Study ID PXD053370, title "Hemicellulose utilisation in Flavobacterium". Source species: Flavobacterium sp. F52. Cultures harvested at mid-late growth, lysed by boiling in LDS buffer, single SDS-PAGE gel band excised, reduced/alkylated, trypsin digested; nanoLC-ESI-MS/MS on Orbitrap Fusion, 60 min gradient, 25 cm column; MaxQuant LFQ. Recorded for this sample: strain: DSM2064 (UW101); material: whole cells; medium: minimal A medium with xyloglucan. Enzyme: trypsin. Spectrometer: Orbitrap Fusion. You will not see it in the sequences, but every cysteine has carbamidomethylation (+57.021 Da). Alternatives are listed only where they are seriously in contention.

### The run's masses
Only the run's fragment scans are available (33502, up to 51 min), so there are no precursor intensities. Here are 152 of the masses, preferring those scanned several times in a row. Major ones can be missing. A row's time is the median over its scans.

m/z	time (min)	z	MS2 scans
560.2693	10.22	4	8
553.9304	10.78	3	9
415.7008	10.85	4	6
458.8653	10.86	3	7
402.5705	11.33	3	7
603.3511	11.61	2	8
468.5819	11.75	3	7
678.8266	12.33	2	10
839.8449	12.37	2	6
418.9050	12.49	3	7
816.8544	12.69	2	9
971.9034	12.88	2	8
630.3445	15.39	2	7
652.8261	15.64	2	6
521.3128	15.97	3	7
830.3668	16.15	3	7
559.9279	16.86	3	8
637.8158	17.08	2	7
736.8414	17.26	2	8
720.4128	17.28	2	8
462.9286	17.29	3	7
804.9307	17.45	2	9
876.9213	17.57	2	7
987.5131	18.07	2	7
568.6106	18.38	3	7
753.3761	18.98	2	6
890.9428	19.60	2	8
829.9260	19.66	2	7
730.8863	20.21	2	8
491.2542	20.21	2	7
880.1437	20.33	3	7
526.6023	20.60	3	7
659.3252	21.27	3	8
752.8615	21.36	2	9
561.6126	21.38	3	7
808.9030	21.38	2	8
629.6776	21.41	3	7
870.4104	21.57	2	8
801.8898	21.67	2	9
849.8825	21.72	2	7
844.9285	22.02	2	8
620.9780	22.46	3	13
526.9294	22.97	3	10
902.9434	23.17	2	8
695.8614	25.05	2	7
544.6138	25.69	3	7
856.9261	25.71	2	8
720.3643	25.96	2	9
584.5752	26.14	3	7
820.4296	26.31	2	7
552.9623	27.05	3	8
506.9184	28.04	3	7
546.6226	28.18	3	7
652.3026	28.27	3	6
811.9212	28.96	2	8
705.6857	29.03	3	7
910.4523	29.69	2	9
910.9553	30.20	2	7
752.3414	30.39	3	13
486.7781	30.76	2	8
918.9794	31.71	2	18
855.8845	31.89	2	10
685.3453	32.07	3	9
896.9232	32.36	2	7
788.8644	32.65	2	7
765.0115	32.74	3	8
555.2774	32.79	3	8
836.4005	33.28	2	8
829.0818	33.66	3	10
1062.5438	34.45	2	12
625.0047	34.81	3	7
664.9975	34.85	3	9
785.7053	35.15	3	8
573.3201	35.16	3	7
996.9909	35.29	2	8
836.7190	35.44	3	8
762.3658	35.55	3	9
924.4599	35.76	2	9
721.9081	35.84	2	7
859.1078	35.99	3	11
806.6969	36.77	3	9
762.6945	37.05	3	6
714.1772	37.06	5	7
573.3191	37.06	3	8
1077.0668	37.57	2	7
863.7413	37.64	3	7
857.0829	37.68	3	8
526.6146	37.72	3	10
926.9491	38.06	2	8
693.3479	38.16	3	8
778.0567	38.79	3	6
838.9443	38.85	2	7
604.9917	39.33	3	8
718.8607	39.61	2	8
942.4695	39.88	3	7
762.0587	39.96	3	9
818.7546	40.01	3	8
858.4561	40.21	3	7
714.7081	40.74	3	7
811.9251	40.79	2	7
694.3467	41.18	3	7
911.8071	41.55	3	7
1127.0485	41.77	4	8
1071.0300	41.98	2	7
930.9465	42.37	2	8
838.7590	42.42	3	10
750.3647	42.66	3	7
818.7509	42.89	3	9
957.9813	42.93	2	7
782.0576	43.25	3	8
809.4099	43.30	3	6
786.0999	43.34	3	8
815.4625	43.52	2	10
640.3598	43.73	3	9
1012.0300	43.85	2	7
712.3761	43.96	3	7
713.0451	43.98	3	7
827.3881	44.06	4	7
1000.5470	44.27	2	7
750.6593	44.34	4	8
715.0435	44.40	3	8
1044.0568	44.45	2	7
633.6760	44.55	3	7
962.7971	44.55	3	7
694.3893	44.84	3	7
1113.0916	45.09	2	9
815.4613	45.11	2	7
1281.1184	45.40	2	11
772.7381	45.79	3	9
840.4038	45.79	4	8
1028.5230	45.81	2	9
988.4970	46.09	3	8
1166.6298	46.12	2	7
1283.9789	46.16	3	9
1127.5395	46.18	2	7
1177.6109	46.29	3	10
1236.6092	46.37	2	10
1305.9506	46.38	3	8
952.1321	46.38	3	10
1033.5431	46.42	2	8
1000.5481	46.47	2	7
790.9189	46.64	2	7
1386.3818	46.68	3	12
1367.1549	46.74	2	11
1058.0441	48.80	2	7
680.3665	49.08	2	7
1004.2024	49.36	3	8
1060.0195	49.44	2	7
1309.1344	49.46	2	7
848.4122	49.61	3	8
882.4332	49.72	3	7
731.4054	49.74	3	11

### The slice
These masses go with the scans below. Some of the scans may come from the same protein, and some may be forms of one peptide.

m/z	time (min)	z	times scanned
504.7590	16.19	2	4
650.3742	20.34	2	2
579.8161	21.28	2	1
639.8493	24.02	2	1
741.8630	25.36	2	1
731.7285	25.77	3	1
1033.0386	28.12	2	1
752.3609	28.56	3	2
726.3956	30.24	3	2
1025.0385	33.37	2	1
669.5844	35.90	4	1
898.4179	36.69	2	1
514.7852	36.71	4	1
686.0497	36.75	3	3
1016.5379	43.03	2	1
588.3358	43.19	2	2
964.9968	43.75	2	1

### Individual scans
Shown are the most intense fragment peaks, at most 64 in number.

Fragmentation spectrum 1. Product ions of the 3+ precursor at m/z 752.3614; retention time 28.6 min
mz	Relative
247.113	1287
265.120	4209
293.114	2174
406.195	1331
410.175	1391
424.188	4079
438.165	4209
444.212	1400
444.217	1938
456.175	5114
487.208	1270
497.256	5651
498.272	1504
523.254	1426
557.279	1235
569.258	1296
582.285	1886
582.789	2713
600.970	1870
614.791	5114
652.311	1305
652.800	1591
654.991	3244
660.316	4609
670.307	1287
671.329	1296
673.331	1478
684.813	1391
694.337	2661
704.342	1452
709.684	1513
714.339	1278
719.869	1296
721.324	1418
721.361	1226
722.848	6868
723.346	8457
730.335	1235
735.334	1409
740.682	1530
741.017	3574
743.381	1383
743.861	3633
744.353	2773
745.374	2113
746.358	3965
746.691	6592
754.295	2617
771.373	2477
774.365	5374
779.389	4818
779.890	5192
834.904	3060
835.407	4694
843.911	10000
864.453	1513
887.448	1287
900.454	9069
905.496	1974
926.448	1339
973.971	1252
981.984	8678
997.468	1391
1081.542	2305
Possible sequences:
1. EYYLELGKEENLNYAHNR (high)
Interpreted peaks:
| m/z | ion |
|---|---|
| 497.256 | y4 |
| 660.316 | y5 |
| 774.365 | y6 |
| 887.448 | y7 |
| 694.337 | y11²⁺ |
| 722.848 | y12²⁺ |
| 779.389 | y13²⁺ |
| 843.911 | y14²⁺ |
| 900.454 | y15²⁺ |
| 981.984 | y16²⁺ |
| 654.991 | y16³⁺ |
| 293.114 | b2 |
| 456.175 | b3 |
| 569.258 | b4 |
| 684.813 | b11²⁺ |
| 714.339 | y12-NH3²⁺ |
| 834.904 | y14-H2O²⁺ |
| 438.165 | b3-H2O |
| 265.120 | a2 |
| 746.358 | parent-H2O³⁺ |
| 746.691 | parent-NH3³⁺ |
| 406.195 | int. YLE |
| 723.346 | y12²⁺ iso1 |
| 779.890 | y13²⁺ iso1 |
| 835.407 | y14-H2O²⁺ iso1 |

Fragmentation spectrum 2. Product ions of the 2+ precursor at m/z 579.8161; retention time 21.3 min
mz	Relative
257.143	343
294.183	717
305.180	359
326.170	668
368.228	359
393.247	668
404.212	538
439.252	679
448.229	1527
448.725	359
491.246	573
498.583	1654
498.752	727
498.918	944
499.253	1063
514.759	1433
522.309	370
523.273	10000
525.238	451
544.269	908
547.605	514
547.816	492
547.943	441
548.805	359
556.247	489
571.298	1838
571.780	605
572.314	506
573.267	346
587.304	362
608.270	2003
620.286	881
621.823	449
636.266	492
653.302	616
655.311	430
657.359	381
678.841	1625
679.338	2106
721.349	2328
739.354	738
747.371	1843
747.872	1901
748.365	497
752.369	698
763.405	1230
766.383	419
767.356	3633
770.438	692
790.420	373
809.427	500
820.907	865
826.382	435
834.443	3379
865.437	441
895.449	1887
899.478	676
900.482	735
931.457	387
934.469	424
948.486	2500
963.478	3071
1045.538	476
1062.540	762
Possible sequences:
1. LPNANQQVFK (high)
Interpreted peaks:
| m/z | ion |
|---|---|
| 294.183 | y2 |
| 393.247 | y3 |
| 763.405 | y6 |
| 834.443 | y7 |
| 948.486 | y8 |
| 1045.538 | y9 |
| 523.273 | y9²⁺ |
| 766.383 | b7 |
| 931.457 | y8-NH3 |
| 514.759 | y9-NH3²⁺ |
| 748.365 | b7-H2O |
| 571.298 | parent-NH3²⁺ |
| 525.238 | int. PNANQ |
| 653.302 | int. PNANQQ |

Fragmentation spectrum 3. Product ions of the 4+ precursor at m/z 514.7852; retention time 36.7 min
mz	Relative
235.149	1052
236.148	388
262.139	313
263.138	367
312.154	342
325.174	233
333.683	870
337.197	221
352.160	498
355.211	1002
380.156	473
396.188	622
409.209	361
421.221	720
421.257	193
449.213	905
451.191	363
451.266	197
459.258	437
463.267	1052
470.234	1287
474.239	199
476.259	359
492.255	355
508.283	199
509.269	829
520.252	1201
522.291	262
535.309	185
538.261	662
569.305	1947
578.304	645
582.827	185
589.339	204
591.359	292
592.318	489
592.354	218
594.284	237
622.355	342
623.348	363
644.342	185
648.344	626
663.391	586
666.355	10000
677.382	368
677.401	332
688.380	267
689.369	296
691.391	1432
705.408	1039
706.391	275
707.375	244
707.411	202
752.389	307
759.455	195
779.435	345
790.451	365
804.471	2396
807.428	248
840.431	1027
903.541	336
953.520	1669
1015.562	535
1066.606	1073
Possible sequences:
1. YVVNLGHGILPNIPVDHAK (high)
Interpreted peaks:
| m/z | ion |
|---|---|
| 355.211 | y3 |
| 470.234 | y4 |
| 569.305 | y5 |
| 666.355 | y6 |
| 333.683 | y6²⁺ |
| 779.435 | y7 |
| 263.138 | b2 |
| 476.259 | b4 |
| 589.339 | b5 |
| 840.431 | b8 |
| 953.520 | b9 |
| 1066.606 | b10 |
| 337.197 | y3-H2O |
| 648.344 | y6-H2O |
| 325.174 | y6-NH3²⁺ |
| 235.149 | a2 |
| 312.154 | int. PVD |
| 352.160 | int. VDH |
| 421.257 | int. HGIL |
| 449.213 | int. PVDH |
| 520.252 | int. PVDHA |

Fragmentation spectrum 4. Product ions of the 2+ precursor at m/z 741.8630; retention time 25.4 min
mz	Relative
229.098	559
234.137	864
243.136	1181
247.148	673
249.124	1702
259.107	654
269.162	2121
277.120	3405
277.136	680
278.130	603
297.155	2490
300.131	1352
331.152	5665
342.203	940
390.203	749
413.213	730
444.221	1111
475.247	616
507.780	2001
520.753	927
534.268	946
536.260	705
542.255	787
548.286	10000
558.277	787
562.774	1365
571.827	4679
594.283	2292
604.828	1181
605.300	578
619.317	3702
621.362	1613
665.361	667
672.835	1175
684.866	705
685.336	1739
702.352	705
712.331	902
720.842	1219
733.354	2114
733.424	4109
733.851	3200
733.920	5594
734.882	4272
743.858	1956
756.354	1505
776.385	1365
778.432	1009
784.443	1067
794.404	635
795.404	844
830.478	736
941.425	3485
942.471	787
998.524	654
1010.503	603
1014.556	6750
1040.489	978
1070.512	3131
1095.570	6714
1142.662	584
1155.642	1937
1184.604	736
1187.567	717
Possible sequences:
1. NNAIEFEEFNKK (fairly high)
Interpreted peaks:
| m/z | ion |
|---|---|
| 665.361 | y5 |
| 794.404 | y6 |
| 1070.512 | y8 |
| 300.131 | b3 |
| 413.213 | b4 |
| 542.255 | b5 |
| 776.385 | y6-H2O |
| 733.354 | parent-NH3²⁺ |
| 733.851 | parent-NH3²⁺ iso1 |

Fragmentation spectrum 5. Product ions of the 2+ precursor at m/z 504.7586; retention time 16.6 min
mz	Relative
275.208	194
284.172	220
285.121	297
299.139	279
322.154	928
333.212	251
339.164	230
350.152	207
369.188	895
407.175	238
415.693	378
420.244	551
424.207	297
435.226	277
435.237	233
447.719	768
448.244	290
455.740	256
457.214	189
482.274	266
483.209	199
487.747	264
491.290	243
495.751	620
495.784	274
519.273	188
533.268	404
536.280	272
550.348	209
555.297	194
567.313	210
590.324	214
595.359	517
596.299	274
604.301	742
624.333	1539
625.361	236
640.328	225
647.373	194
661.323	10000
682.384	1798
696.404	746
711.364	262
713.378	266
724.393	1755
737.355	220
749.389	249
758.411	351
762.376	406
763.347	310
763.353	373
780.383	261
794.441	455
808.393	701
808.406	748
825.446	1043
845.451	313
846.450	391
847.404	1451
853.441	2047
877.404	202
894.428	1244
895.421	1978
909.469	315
Possible sequences:
1. RPDLLEEH (fairly high)
Interpreted peaks:
| m/z | ion |
|---|---|
| 285.121 | y2 |
| 640.328 | y5 |
| 369.188 | b3 |
| 482.274 | b4 |
| 595.359 | b5 |
| 724.393 | b6 |
| 853.441 | b7 |
| 737.355 | y6-H2O |
| 696.404 | a6 |
| 825.446 | a7 |
| 495.751 | parent-H2O²⁺ |

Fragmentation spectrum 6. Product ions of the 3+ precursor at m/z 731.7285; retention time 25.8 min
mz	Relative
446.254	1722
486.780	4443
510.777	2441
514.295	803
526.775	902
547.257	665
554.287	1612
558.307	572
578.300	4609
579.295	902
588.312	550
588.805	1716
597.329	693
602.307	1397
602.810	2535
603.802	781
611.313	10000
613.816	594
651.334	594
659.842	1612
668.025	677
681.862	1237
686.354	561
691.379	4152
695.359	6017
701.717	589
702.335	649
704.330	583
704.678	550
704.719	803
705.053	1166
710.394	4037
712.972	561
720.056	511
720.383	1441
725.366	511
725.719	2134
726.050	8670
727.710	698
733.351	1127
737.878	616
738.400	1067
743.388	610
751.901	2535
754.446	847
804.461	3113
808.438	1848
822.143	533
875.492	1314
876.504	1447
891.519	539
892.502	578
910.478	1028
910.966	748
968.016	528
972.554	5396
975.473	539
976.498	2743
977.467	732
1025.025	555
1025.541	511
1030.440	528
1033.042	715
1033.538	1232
Possible sequences:
1. KIGQVVEHESNPAILGM[+15.9949]INK (low)
2. KLGQVVEHESNPAILGM[+15.9949]INK (low)
Source protein: Large ribosomal subunit protein uL30 (rpmD, A0AAC9D0A8, Flavobacterium anhuiense)
Interpreted peaks, assuming the first:
| m/z | ion |
|---|---|
| 578.300 | y5 |
| 691.379 | y6 |
| 804.461 | y7 |
| 875.492 | y8 |
| 972.554 | y9 |
| 486.780 | y9²⁺ |
| 976.498 | y18²⁺ |
| 1033.042 | y19²⁺ |
| 754.446 | b7 |
| 446.254 | b8²⁺ |
| 510.777 | b9²⁺ |
| 554.287 | b10²⁺ |
| 611.313 | b11²⁺ |
| 659.842 | b12²⁺ |
| 695.359 | b13²⁺ |
| 751.901 | b14²⁺ |
| 808.438 | b15²⁺ |
| 910.478 | b17²⁺ |
| 514.295 | y5-CH4SO |
| 602.307 | b11-H2O²⁺ |
| 602.810 | b11-NH3²⁺ |
| 651.334 | b12-NH3²⁺ |
| 686.354 | b13-H2O²⁺ |
| 743.388 | b14-NH3²⁺ |
| 710.394 | parent-CH4SO³⁺ |
| 725.719 | parent-H2O³⁺ |
| 726.050 | parent-NH3³⁺ |
| 876.504 | y8 iso1 |
| 1033.538 | y19²⁺ iso1 |

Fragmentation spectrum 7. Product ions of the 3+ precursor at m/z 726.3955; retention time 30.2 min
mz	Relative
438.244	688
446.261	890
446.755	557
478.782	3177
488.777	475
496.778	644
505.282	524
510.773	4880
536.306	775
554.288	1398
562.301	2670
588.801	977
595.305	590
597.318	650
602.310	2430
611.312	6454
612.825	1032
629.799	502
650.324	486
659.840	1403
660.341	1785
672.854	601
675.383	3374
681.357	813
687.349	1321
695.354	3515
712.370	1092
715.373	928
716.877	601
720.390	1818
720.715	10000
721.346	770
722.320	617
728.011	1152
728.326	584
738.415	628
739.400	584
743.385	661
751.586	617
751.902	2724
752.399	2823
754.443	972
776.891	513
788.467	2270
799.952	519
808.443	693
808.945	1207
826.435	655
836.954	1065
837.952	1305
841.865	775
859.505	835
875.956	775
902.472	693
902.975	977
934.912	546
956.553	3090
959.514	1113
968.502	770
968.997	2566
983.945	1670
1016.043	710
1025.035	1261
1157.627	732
Possible sequences:
1. KIGQVVEHESNPAILGMINK (low)
2. KLGQVVEHESNPAILGMINK (low)
Source protein: Large ribosomal subunit protein uL30 (rpmD, A0AAC9D0A8, Flavobacterium anhuiense)
Interpreted peaks, assuming the first:
| m/z | ion |
|---|---|
| 505.282 | y4 |
| 562.301 | y5 |
| 675.383 | y6 |
| 788.467 | y7 |
| 859.505 | y8 |
| 956.553 | y9 |
| 478.782 | y9²⁺ |
| 1157.627 | y11 |
| 712.370 | y13²⁺ |
| 776.891 | y14²⁺ |
| 826.435 | y15²⁺ |
| 875.956 | y16²⁺ |
| 968.502 | y18²⁺ |
| 1025.035 | y19²⁺ |
| 754.443 | b7 |
| 446.261 | b8²⁺ |
| 510.773 | b9²⁺ |
| 554.288 | b10²⁺ |
| 611.312 | b11²⁺ |
| 659.840 | b12²⁺ |
| 695.354 | b13²⁺ |
| 751.902 | b14²⁺ |
| 808.443 | b15²⁺ |
| 836.954 | b16²⁺ |
| 902.472 | b17²⁺ |
| 1016.043 | b19²⁺ |
| 602.310 | b11-H2O²⁺ |
| 743.385 | b14-NH3²⁺ |
| 720.390 | parent-H2O³⁺ |
| 720.715 | parent-NH3³⁺ |
| 660.341 | b12²⁺ iso1 |
| 752.399 | b14²⁺ iso1 |
| 808.945 | b15²⁺ iso1 |
| 902.975 | b17²⁺ iso1 |

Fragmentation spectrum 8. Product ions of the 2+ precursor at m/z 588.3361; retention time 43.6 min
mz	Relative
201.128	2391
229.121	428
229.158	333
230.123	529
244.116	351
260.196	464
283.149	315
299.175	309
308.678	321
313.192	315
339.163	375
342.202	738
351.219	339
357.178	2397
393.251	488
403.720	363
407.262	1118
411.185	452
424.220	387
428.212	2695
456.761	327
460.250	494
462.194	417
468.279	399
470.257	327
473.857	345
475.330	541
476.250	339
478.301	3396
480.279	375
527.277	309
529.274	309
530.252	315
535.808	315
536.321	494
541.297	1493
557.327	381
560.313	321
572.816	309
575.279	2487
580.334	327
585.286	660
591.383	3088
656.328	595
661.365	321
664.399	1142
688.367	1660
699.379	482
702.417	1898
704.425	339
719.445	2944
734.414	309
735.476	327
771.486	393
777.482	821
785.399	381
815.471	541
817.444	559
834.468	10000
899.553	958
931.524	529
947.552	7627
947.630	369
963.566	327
Possible sequences:
1. DLLDQIAFIK (high)
Source protein: 5'-deoxynucleotidase (SAMN02927916_2902, A0ABY0LUW0, Flavobacterium anhuiense)
Interpreted peaks:
| m/z | ion |
|---|---|
| 260.196 | y2 |
| 407.262 | y3 |
| 478.301 | y4 |
| 591.383 | y5 |
| 719.445 | y6 |
| 834.468 | y7 |
| 947.552 | y8 |
| 229.121 | b2 |
| 342.202 | b3 |
| 585.286 | b5 |
| 702.417 | y6-NH3 |
| 817.444 | y7-NH3 |
| 357.178 | int. LDQ |
| 428.212 | int. DQIA |
| 470.257 | int. LLDQ |
Probable co-eluting peptide: VDWIALSFVK [z=2] - y3 393.251, y4 480.279, y6 664.399, y7 777.482, y8 963.566

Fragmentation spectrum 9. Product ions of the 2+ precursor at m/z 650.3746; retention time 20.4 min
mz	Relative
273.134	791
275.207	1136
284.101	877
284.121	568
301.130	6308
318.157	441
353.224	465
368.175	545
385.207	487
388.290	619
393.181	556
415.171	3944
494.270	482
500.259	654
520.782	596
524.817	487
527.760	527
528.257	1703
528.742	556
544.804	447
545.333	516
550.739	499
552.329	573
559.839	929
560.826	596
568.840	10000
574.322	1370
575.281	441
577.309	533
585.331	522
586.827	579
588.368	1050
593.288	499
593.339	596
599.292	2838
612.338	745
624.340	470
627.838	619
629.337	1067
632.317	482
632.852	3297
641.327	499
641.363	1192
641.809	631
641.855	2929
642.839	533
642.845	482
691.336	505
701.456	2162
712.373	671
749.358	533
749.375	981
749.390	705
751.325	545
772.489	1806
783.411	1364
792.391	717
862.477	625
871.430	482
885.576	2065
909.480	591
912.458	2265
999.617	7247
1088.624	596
Possible sequences:
1. YHNLALAELKK (high)
Interpreted peaks:
| m/z | ion |
|---|---|
| 275.207 | y2 |
| 388.290 | y3 |
| 588.368 | y5 |
| 701.456 | y6 |
| 772.489 | y7 |
| 885.576 | y8 |
| 999.617 | y9 |
| 568.840 | y10²⁺ |
| 301.130 | b2 |
| 415.171 | b3 |
| 528.257 | b4 |
| 599.292 | b5 |
| 712.373 | b6 |
| 783.411 | b7 |
| 912.458 | b8 |
| 559.839 | y10-H2O²⁺ |
| 273.134 | a2 |
| 500.259 | a4 |
| 641.363 | parent-H2O²⁺ |
| 641.855 | parent-NH3²⁺ |
| 385.207 | int. ALAE |

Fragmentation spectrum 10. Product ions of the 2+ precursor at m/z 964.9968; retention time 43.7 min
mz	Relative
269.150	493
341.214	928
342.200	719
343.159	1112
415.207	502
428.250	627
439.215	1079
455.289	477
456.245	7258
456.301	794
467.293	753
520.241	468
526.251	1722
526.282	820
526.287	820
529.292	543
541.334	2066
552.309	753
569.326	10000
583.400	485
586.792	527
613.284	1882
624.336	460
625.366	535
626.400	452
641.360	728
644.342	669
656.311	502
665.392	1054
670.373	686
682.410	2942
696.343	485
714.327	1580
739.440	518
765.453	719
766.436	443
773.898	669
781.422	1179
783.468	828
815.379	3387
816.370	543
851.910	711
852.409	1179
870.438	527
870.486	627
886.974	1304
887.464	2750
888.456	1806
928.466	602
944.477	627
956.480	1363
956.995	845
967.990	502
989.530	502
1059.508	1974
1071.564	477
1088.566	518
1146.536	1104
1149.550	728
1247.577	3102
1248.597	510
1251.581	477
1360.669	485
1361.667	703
Possible sequences:
1. LLNDIITSMITTSSYEK (high)
Interpreted peaks:
| m/z | ion |
|---|---|
| 439.215 | y3 |
| 526.251 | y4 |
| 613.284 | y5 |
| 714.327 | y6 |
| 815.379 | y7 |
| 928.466 | y8 |
| 1059.508 | y9 |
| 1146.536 | y10 |
| 1247.577 | y11 |
| 1360.669 | y12 |
| 851.910 | y15²⁺ |
| 341.214 | b3 |
| 456.245 | b4 |
| 569.326 | b5 |
| 682.410 | b6 |
| 783.468 | b7 |
| 870.486 | b8 |
| 552.309 | b5-NH3 |
| 665.392 | b6-NH3 |
| 765.453 | b7-H2O |
| 766.436 | b7-NH3 |
| 428.250 | a4 |
| 541.334 | a5 |
| 956.480 | parent-NH3²⁺ |
| 342.200 | int. DII |
| 343.159 | int. LND |
| 852.409 | y15²⁺ iso1 |
| 1361.667 | y12 iso1 |

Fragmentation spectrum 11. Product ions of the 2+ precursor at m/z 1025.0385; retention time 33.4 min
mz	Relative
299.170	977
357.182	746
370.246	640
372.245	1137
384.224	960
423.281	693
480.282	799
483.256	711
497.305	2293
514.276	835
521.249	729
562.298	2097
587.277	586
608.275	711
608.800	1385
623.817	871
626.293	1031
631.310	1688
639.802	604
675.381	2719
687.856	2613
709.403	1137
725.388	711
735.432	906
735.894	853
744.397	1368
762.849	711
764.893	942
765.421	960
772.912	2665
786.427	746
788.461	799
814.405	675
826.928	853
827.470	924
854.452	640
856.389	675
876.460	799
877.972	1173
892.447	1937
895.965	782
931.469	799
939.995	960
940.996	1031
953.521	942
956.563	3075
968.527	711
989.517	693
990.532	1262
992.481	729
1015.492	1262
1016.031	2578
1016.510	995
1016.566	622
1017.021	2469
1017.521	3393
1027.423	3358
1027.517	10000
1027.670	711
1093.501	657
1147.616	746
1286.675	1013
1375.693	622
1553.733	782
Possible sequences:
1. IGQVVEHESNPAILGMINK (low)
2. LGQVVEHESNPAILGMINK (low)
Source protein: Large ribosomal subunit protein uL30 (rpmD, A0AAC9D0A8, Flavobacterium anhuiense)
Interpreted peaks, assuming the first:
| m/z | ion |
|---|---|
| 562.298 | y5 |
| 675.381 | y6 |
| 788.461 | y7 |
| 956.563 | y9 |
| 1286.675 | y12 |
| 939.995 | y17²⁺ |
| 299.170 | b3 |
| 497.305 | b5 |
| 892.447 | b8 |
| 631.310 | b12²⁺ |
| 687.856 | b13²⁺ |
| 744.397 | b14²⁺ |
| 772.912 | b15²⁺ |
| 931.469 | y17-NH3²⁺ |
| 480.282 | b5-NH3 |
| 587.277 | b11-NH3²⁺ |
| 735.894 | b14-NH3²⁺ |
| 1016.031 | parent-H2O²⁺ |
| 1016.510 | parent-NH3²⁺ |
| 384.224 | int. GQVV |

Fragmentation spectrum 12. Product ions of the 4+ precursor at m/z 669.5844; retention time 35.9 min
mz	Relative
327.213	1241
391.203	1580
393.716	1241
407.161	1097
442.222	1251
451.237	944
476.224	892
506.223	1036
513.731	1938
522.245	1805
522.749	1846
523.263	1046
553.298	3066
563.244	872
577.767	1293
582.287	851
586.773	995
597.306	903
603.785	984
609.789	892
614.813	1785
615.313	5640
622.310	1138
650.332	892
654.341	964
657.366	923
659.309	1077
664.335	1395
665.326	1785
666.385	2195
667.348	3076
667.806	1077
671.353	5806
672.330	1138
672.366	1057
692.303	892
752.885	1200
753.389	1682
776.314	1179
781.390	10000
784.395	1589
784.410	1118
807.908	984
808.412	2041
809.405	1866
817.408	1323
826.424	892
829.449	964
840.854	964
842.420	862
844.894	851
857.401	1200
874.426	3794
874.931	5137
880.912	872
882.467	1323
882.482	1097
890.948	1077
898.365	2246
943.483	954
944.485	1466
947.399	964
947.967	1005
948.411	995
Possible sequences:
1. AVRPENNFDQYIGEVNYIDYKK (high)
Interpreted peaks:
| m/z | ion |
|---|---|
| 666.385 | y5 |
| 829.449 | y6 |
| 943.483 | y7 |
| 614.813 | y10²⁺ |
| 671.353 | y11²⁺ |
| 752.885 | y12²⁺ |
| 874.426 | y14²⁺ |
| 947.967 | y15²⁺ |
| 327.213 | b3 |
| 553.298 | b5 |
| 667.348 | b6 |
| 781.390 | b7 |
| 391.203 | b7²⁺ |
| 522.245 | b9²⁺ |
| 667.806 | b11²⁺ |
| 807.908 | y13-H2O²⁺ |
| 808.412 | y13-NH3²⁺ |
| 650.332 | b6-NH3 |
| 513.731 | b9-NH3²⁺ |
| 577.767 | b10-NH3²⁺ |
| 665.326 | parent-NH3⁴⁺ |
| 506.223 | int. EVNY |
| 522.749 | b9²⁺ iso1 |
| 753.389 | y12²⁺ iso1 |
| 874.931 | y14²⁺ iso1 |

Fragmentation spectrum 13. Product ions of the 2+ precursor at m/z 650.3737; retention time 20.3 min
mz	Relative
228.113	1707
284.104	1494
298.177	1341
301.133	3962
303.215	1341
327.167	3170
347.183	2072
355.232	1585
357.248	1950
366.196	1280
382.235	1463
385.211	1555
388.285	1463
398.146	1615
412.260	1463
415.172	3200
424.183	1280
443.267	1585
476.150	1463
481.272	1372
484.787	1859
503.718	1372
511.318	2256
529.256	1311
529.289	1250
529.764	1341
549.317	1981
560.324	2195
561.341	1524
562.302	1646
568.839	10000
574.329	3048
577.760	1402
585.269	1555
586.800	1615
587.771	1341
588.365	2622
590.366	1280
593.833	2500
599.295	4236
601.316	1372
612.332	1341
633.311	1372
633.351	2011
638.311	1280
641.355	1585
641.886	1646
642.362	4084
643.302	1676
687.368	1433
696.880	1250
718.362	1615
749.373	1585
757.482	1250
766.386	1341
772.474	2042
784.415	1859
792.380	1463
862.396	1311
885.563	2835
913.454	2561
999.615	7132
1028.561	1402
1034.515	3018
The same precursor as scan 9 and at about the same time. Shared peaks include that scan's b3, b5, y3, y5, y7, y8, y9 and y10²⁺.
Possible sequences:
1. YHNLALAELKK (high)
Interpreted peaks:
| m/z | ion |
|---|---|
| 388.285 | y3 |
| 588.365 | y5 |
| 772.474 | y7 |
| 885.563 | y8 |
| 999.615 | y9 |
| 568.839 | y10²⁺ |
| 301.133 | b2 |
| 415.172 | b3 |
| 599.295 | b5 |
| 560.324 | y10-NH3²⁺ |
| 398.146 | b3-NH3 |
| 766.386 | b7-NH3 |
| 641.355 | parent-H2O²⁺ |

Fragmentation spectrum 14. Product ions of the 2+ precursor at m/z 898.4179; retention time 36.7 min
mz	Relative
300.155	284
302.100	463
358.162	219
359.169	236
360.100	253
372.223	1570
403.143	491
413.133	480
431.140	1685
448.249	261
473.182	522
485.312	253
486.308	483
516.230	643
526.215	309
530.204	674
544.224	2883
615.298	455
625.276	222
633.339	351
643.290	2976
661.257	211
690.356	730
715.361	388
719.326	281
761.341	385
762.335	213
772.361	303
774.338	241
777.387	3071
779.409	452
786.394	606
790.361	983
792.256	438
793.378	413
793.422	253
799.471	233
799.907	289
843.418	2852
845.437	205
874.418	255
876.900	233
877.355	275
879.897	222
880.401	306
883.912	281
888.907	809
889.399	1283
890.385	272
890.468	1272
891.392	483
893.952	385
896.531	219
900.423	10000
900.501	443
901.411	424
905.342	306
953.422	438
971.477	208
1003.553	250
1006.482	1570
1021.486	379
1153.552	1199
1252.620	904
Possible sequences:
1. ADDEIVFYGADDLPQK (high)
Interpreted peaks:
| m/z | ion |
|---|---|
| 372.223 | y3 |
| 485.312 | y4 |
| 715.361 | y6 |
| 786.394 | y7 |
| 843.418 | y8 |
| 1006.482 | y9 |
| 1153.552 | y10 |
| 1252.620 | y11 |
| 302.100 | b3 |
| 431.140 | b4 |
| 544.224 | b5 |
| 643.290 | b6 |
| 790.361 | b7 |
| 953.422 | b8 |
| 413.133 | b4-H2O |
| 526.215 | b5-H2O |
| 625.276 | b6-H2O |
| 403.143 | a4 |
| 516.230 | a5 |
| 615.298 | a6 |
| 358.162 | int. DEI |
| 360.100 | int. DDE |

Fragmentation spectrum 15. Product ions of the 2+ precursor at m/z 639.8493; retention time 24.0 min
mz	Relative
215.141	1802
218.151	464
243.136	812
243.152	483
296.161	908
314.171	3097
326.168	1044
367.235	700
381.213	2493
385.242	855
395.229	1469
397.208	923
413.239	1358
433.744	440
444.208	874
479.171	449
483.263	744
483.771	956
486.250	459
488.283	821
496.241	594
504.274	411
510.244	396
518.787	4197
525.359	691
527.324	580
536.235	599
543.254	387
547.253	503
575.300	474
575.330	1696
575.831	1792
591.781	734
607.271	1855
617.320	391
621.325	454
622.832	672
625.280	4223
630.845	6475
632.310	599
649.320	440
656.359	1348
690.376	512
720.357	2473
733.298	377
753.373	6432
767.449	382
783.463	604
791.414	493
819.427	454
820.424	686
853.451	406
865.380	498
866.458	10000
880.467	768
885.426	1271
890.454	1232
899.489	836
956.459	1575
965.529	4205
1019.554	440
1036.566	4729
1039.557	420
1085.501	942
Possible sequences:
1. ELAVLKEDYAK (high)
Interpreted peaks:
| m/z | ion |
|---|---|
| 218.151 | y2 |
| 381.213 | y3 |
| 496.241 | y4 |
| 625.280 | y5 |
| 753.373 | y6 |
| 866.458 | y7 |
| 965.529 | y8 |
| 483.263 | y8²⁺ |
| 1036.566 | y9 |
| 518.787 | y9²⁺ |
| 575.330 | y10²⁺ |
| 243.136 | b2 |
| 314.171 | b3 |
| 413.239 | b4 |
| 783.463 | b7 |
| 607.271 | y5-H2O |
| 296.161 | b3-H2O |
| 395.229 | b4-H2O |
| 215.141 | a2 |
| 385.242 | a4 |
| 630.845 | parent-H2O²⁺ |
| 536.235 | int. KEDY |
| 575.831 | y10²⁺ iso1 |

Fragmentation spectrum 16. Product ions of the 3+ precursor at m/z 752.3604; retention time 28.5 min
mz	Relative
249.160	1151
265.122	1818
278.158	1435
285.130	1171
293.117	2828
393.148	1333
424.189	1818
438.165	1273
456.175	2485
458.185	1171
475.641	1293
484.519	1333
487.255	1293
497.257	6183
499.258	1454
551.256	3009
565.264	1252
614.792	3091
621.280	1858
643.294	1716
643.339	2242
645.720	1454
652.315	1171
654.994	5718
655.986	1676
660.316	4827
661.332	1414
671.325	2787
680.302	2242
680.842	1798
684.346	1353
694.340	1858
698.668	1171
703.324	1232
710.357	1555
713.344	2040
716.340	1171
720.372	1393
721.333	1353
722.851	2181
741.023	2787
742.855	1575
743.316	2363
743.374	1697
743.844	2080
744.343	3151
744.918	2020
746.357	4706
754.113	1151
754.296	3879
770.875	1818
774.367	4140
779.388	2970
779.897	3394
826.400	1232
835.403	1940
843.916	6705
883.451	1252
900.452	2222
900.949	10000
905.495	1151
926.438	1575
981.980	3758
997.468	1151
The same precursor as scan 1 and at about the same time. Shared peaks include scan 1's y6, y11²⁺, y12²⁺, y13²⁺, y14²⁺, y15²⁺, y16²⁺ and y16³⁺.
Possible sequences:
1. EYYLELGKEENLNYAHNR (high)
Interpreted peaks:
| m/z | ion |
|---|---|
| 497.257 | y4 |
| 660.316 | y5 |
| 774.367 | y6 |
| 694.340 | y11²⁺ |
| 722.851 | y12²⁺ |
| 779.388 | y13²⁺ |
| 843.916 | y14²⁺ |
| 900.452 | y15²⁺ |
| 981.980 | y16²⁺ |
| 654.994 | y16³⁺ |
| 293.117 | b2 |
| 456.175 | b3 |
| 643.294 | y5-NH3 |
| 621.280 | y10-H2O²⁺ |
| 770.875 | y13-NH3²⁺ |
| 835.403 | y14-NH3²⁺ |
| 438.165 | b3-H2O |
| 551.256 | b4-H2O |
| 680.302 | b5-H2O |
| 265.122 | a2 |
| 746.357 | parent-H2O³⁺ |

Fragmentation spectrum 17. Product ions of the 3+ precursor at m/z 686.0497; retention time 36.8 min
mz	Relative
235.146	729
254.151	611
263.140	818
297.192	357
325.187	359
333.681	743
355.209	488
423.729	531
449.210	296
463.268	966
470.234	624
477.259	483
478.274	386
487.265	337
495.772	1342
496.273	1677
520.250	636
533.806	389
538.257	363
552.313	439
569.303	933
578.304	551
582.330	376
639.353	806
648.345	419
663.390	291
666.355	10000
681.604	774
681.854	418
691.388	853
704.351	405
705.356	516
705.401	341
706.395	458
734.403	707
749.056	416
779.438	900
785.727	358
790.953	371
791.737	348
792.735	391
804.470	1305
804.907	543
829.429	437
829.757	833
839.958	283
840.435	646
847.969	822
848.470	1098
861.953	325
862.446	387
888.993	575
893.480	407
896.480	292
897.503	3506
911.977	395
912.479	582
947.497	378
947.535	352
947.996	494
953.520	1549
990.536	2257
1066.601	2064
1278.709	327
Same neutral mass as scan 3, at another charge and at about the same time. The peaks in common include scan 3's b9, b10, y3, y4, y5, y6, y6²⁺ and y7.
Possible sequences:
1. YVVNLGHGILPNIPVDHAK (high)
Interpreted peaks:
| m/z | ion |
|---|---|
| 355.209 | y3 |
| 470.234 | y4 |
| 569.303 | y5 |
| 666.355 | y6 |
| 333.681 | y6²⁺ |
| 779.438 | y7 |
| 893.480 | y8 |
| 990.536 | y9 |
| 495.772 | y9²⁺ |
| 552.313 | y10²⁺ |
| 734.403 | y14²⁺ |
| 790.953 | y15²⁺ |
| 847.969 | y16²⁺ |
| 897.503 | y17²⁺ |
| 263.140 | b2 |
| 840.435 | b8 |
| 953.520 | b9 |
| 477.259 | b9²⁺ |
| 1066.601 | b10 |
| 533.806 | b10²⁺ |
| 582.330 | b11²⁺ |
| 639.353 | b12²⁺ |
| 648.345 | y6-H2O |
| 888.993 | y17-NH3²⁺ |
| 235.146 | a2 |
| 325.187 | int. LPN |
| 449.210 | int. PVDH |
| 520.250 | int. PVDHA |
| 496.273 | y9²⁺ iso1 |
| 848.470 | y16²⁺ iso1 |

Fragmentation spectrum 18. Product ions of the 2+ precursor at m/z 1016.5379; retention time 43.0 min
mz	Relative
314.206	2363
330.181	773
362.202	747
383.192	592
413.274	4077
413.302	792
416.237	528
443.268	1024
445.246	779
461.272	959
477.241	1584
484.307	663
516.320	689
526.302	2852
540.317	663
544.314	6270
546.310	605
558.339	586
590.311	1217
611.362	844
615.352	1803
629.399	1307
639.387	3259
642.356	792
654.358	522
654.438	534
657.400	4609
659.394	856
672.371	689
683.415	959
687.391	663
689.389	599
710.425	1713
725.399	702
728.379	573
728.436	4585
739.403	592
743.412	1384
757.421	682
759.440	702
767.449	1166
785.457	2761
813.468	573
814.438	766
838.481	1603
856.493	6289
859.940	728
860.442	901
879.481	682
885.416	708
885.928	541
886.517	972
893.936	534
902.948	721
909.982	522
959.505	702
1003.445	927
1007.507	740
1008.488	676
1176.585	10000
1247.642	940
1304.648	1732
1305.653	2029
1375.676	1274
Possible sequences:
1. TIVVMIAGAPFDLNEVSQK (high)
Interpreted peaks:
| m/z | ion |
|---|---|
| 362.202 | y3 |
| 461.272 | y4 |
| 590.311 | y5 |
| 1176.585 | y10 |
| 1304.648 | y12 |
| 1375.676 | y13 |
| 859.940 | y16²⁺ |
| 314.206 | b3 |
| 413.274 | b4 |
| 544.314 | b5 |
| 657.400 | b6 |
| 728.436 | b7 |
| 785.457 | b8 |
| 856.493 | b9 |
| 526.302 | b5-H2O |
| 639.387 | b6-H2O |
| 710.425 | b7-H2O |
| 767.449 | b8-H2O |
| 838.481 | b9-H2O |
| 516.320 | a5 |
| 629.399 | a6 |
| 330.181 | int. VVM |
| 443.268 | int. IVVM |
| 860.442 | y16²⁺ iso1 |
| 1305.653 | y12 iso1 |

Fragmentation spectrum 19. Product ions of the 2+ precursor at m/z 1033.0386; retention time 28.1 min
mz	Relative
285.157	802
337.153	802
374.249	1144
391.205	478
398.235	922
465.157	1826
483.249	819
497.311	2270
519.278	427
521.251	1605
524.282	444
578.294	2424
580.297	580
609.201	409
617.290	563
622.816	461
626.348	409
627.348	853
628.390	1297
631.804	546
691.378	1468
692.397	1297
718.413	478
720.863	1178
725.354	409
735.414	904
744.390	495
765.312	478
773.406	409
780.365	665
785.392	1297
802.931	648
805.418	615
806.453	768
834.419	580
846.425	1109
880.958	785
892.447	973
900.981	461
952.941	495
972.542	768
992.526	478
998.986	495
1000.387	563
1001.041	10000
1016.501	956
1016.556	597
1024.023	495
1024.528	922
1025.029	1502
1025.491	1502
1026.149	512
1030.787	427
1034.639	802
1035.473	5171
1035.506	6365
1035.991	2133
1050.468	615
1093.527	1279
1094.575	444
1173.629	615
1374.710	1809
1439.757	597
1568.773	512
Possible sequences:
1. IGQVVEHESNPAILGM[+15.9949]INK (low)
2. LGQVVEHESNPAILGM[+15.9949]INK (low)
Source protein: Large ribosomal subunit protein uL30 (rpmD, A0AAC9D0A8, Flavobacterium anhuiense)
Interpreted peaks, assuming the first:
| m/z | ion |
|---|---|
| 578.294 | y5 |
| 691.378 | y6 |
| 972.542 | y9 |
| 1173.629 | y11 |
| 1439.757 | y13 |
| 1568.773 | y14 |
| 834.419 | y15²⁺ |
| 398.235 | b4 |
| 497.311 | b5 |
| 626.348 | b6 |
| 892.447 | b8 |
| 1093.527 | b10 |
| 1374.710 | b13 |
| 744.390 | b14²⁺ |
| 846.425 | b16²⁺ |
| 1001.041 | parent-CH4SO²⁺ |
| 1024.023 | parent-H2O²⁺ |
| 1024.528 | parent-NH3²⁺ |
| 285.157 | int. GQV |
| 1025.029 | parent-NH3²⁺ iso1 |

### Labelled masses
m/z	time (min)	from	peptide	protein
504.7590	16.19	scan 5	RPDLLEEH	-
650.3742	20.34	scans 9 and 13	YHNLALAELKK	-
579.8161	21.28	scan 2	LPNANQQVFK	-
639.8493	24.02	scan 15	ELAVLKEDYAK	-
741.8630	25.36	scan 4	NNAIEFEEFNKK	-
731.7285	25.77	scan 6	KIGQVVEHESNPAILGM[+15.9949]INK (I or L uncertain)	rpmD
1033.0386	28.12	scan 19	IGQVVEHESNPAILGM[+15.9949]INK (I or L uncertain)	rpmD
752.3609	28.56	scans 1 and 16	EYYLELGKEENLNYAHNR	-
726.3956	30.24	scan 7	KIGQVVEHESNPAILGMINK (I or L uncertain)	rpmD
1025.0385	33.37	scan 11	IGQVVEHESNPAILGMINK (I or L uncertain)	rpmD
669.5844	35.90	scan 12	AVRPENNFDQYIGEVNYIDYKK	-
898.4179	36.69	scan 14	ADDEIVFYGADDLPQK	-
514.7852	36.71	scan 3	YVVNLGHGILPNIPVDHAK	-
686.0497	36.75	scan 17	YVVNLGHGILPNIPVDHAK	-
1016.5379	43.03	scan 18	TIVVMIAGAPFDLNEVSQK	-
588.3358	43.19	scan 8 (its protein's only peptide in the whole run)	DLLDQIAFIK	5'-deoxynucleotidase (A0ABY0LUW0) (rests on one peptide)
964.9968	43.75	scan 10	LLNDIITSMITTSSYEK	-

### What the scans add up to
- Scans 6, 7, 11 and 19: 2 peptides of Large ribosomal subunit protein uL30 (rpmD, A0AAC9D0A8, Flavobacterium anhuiense). These scans cover residues 30-49 of its 60 residues.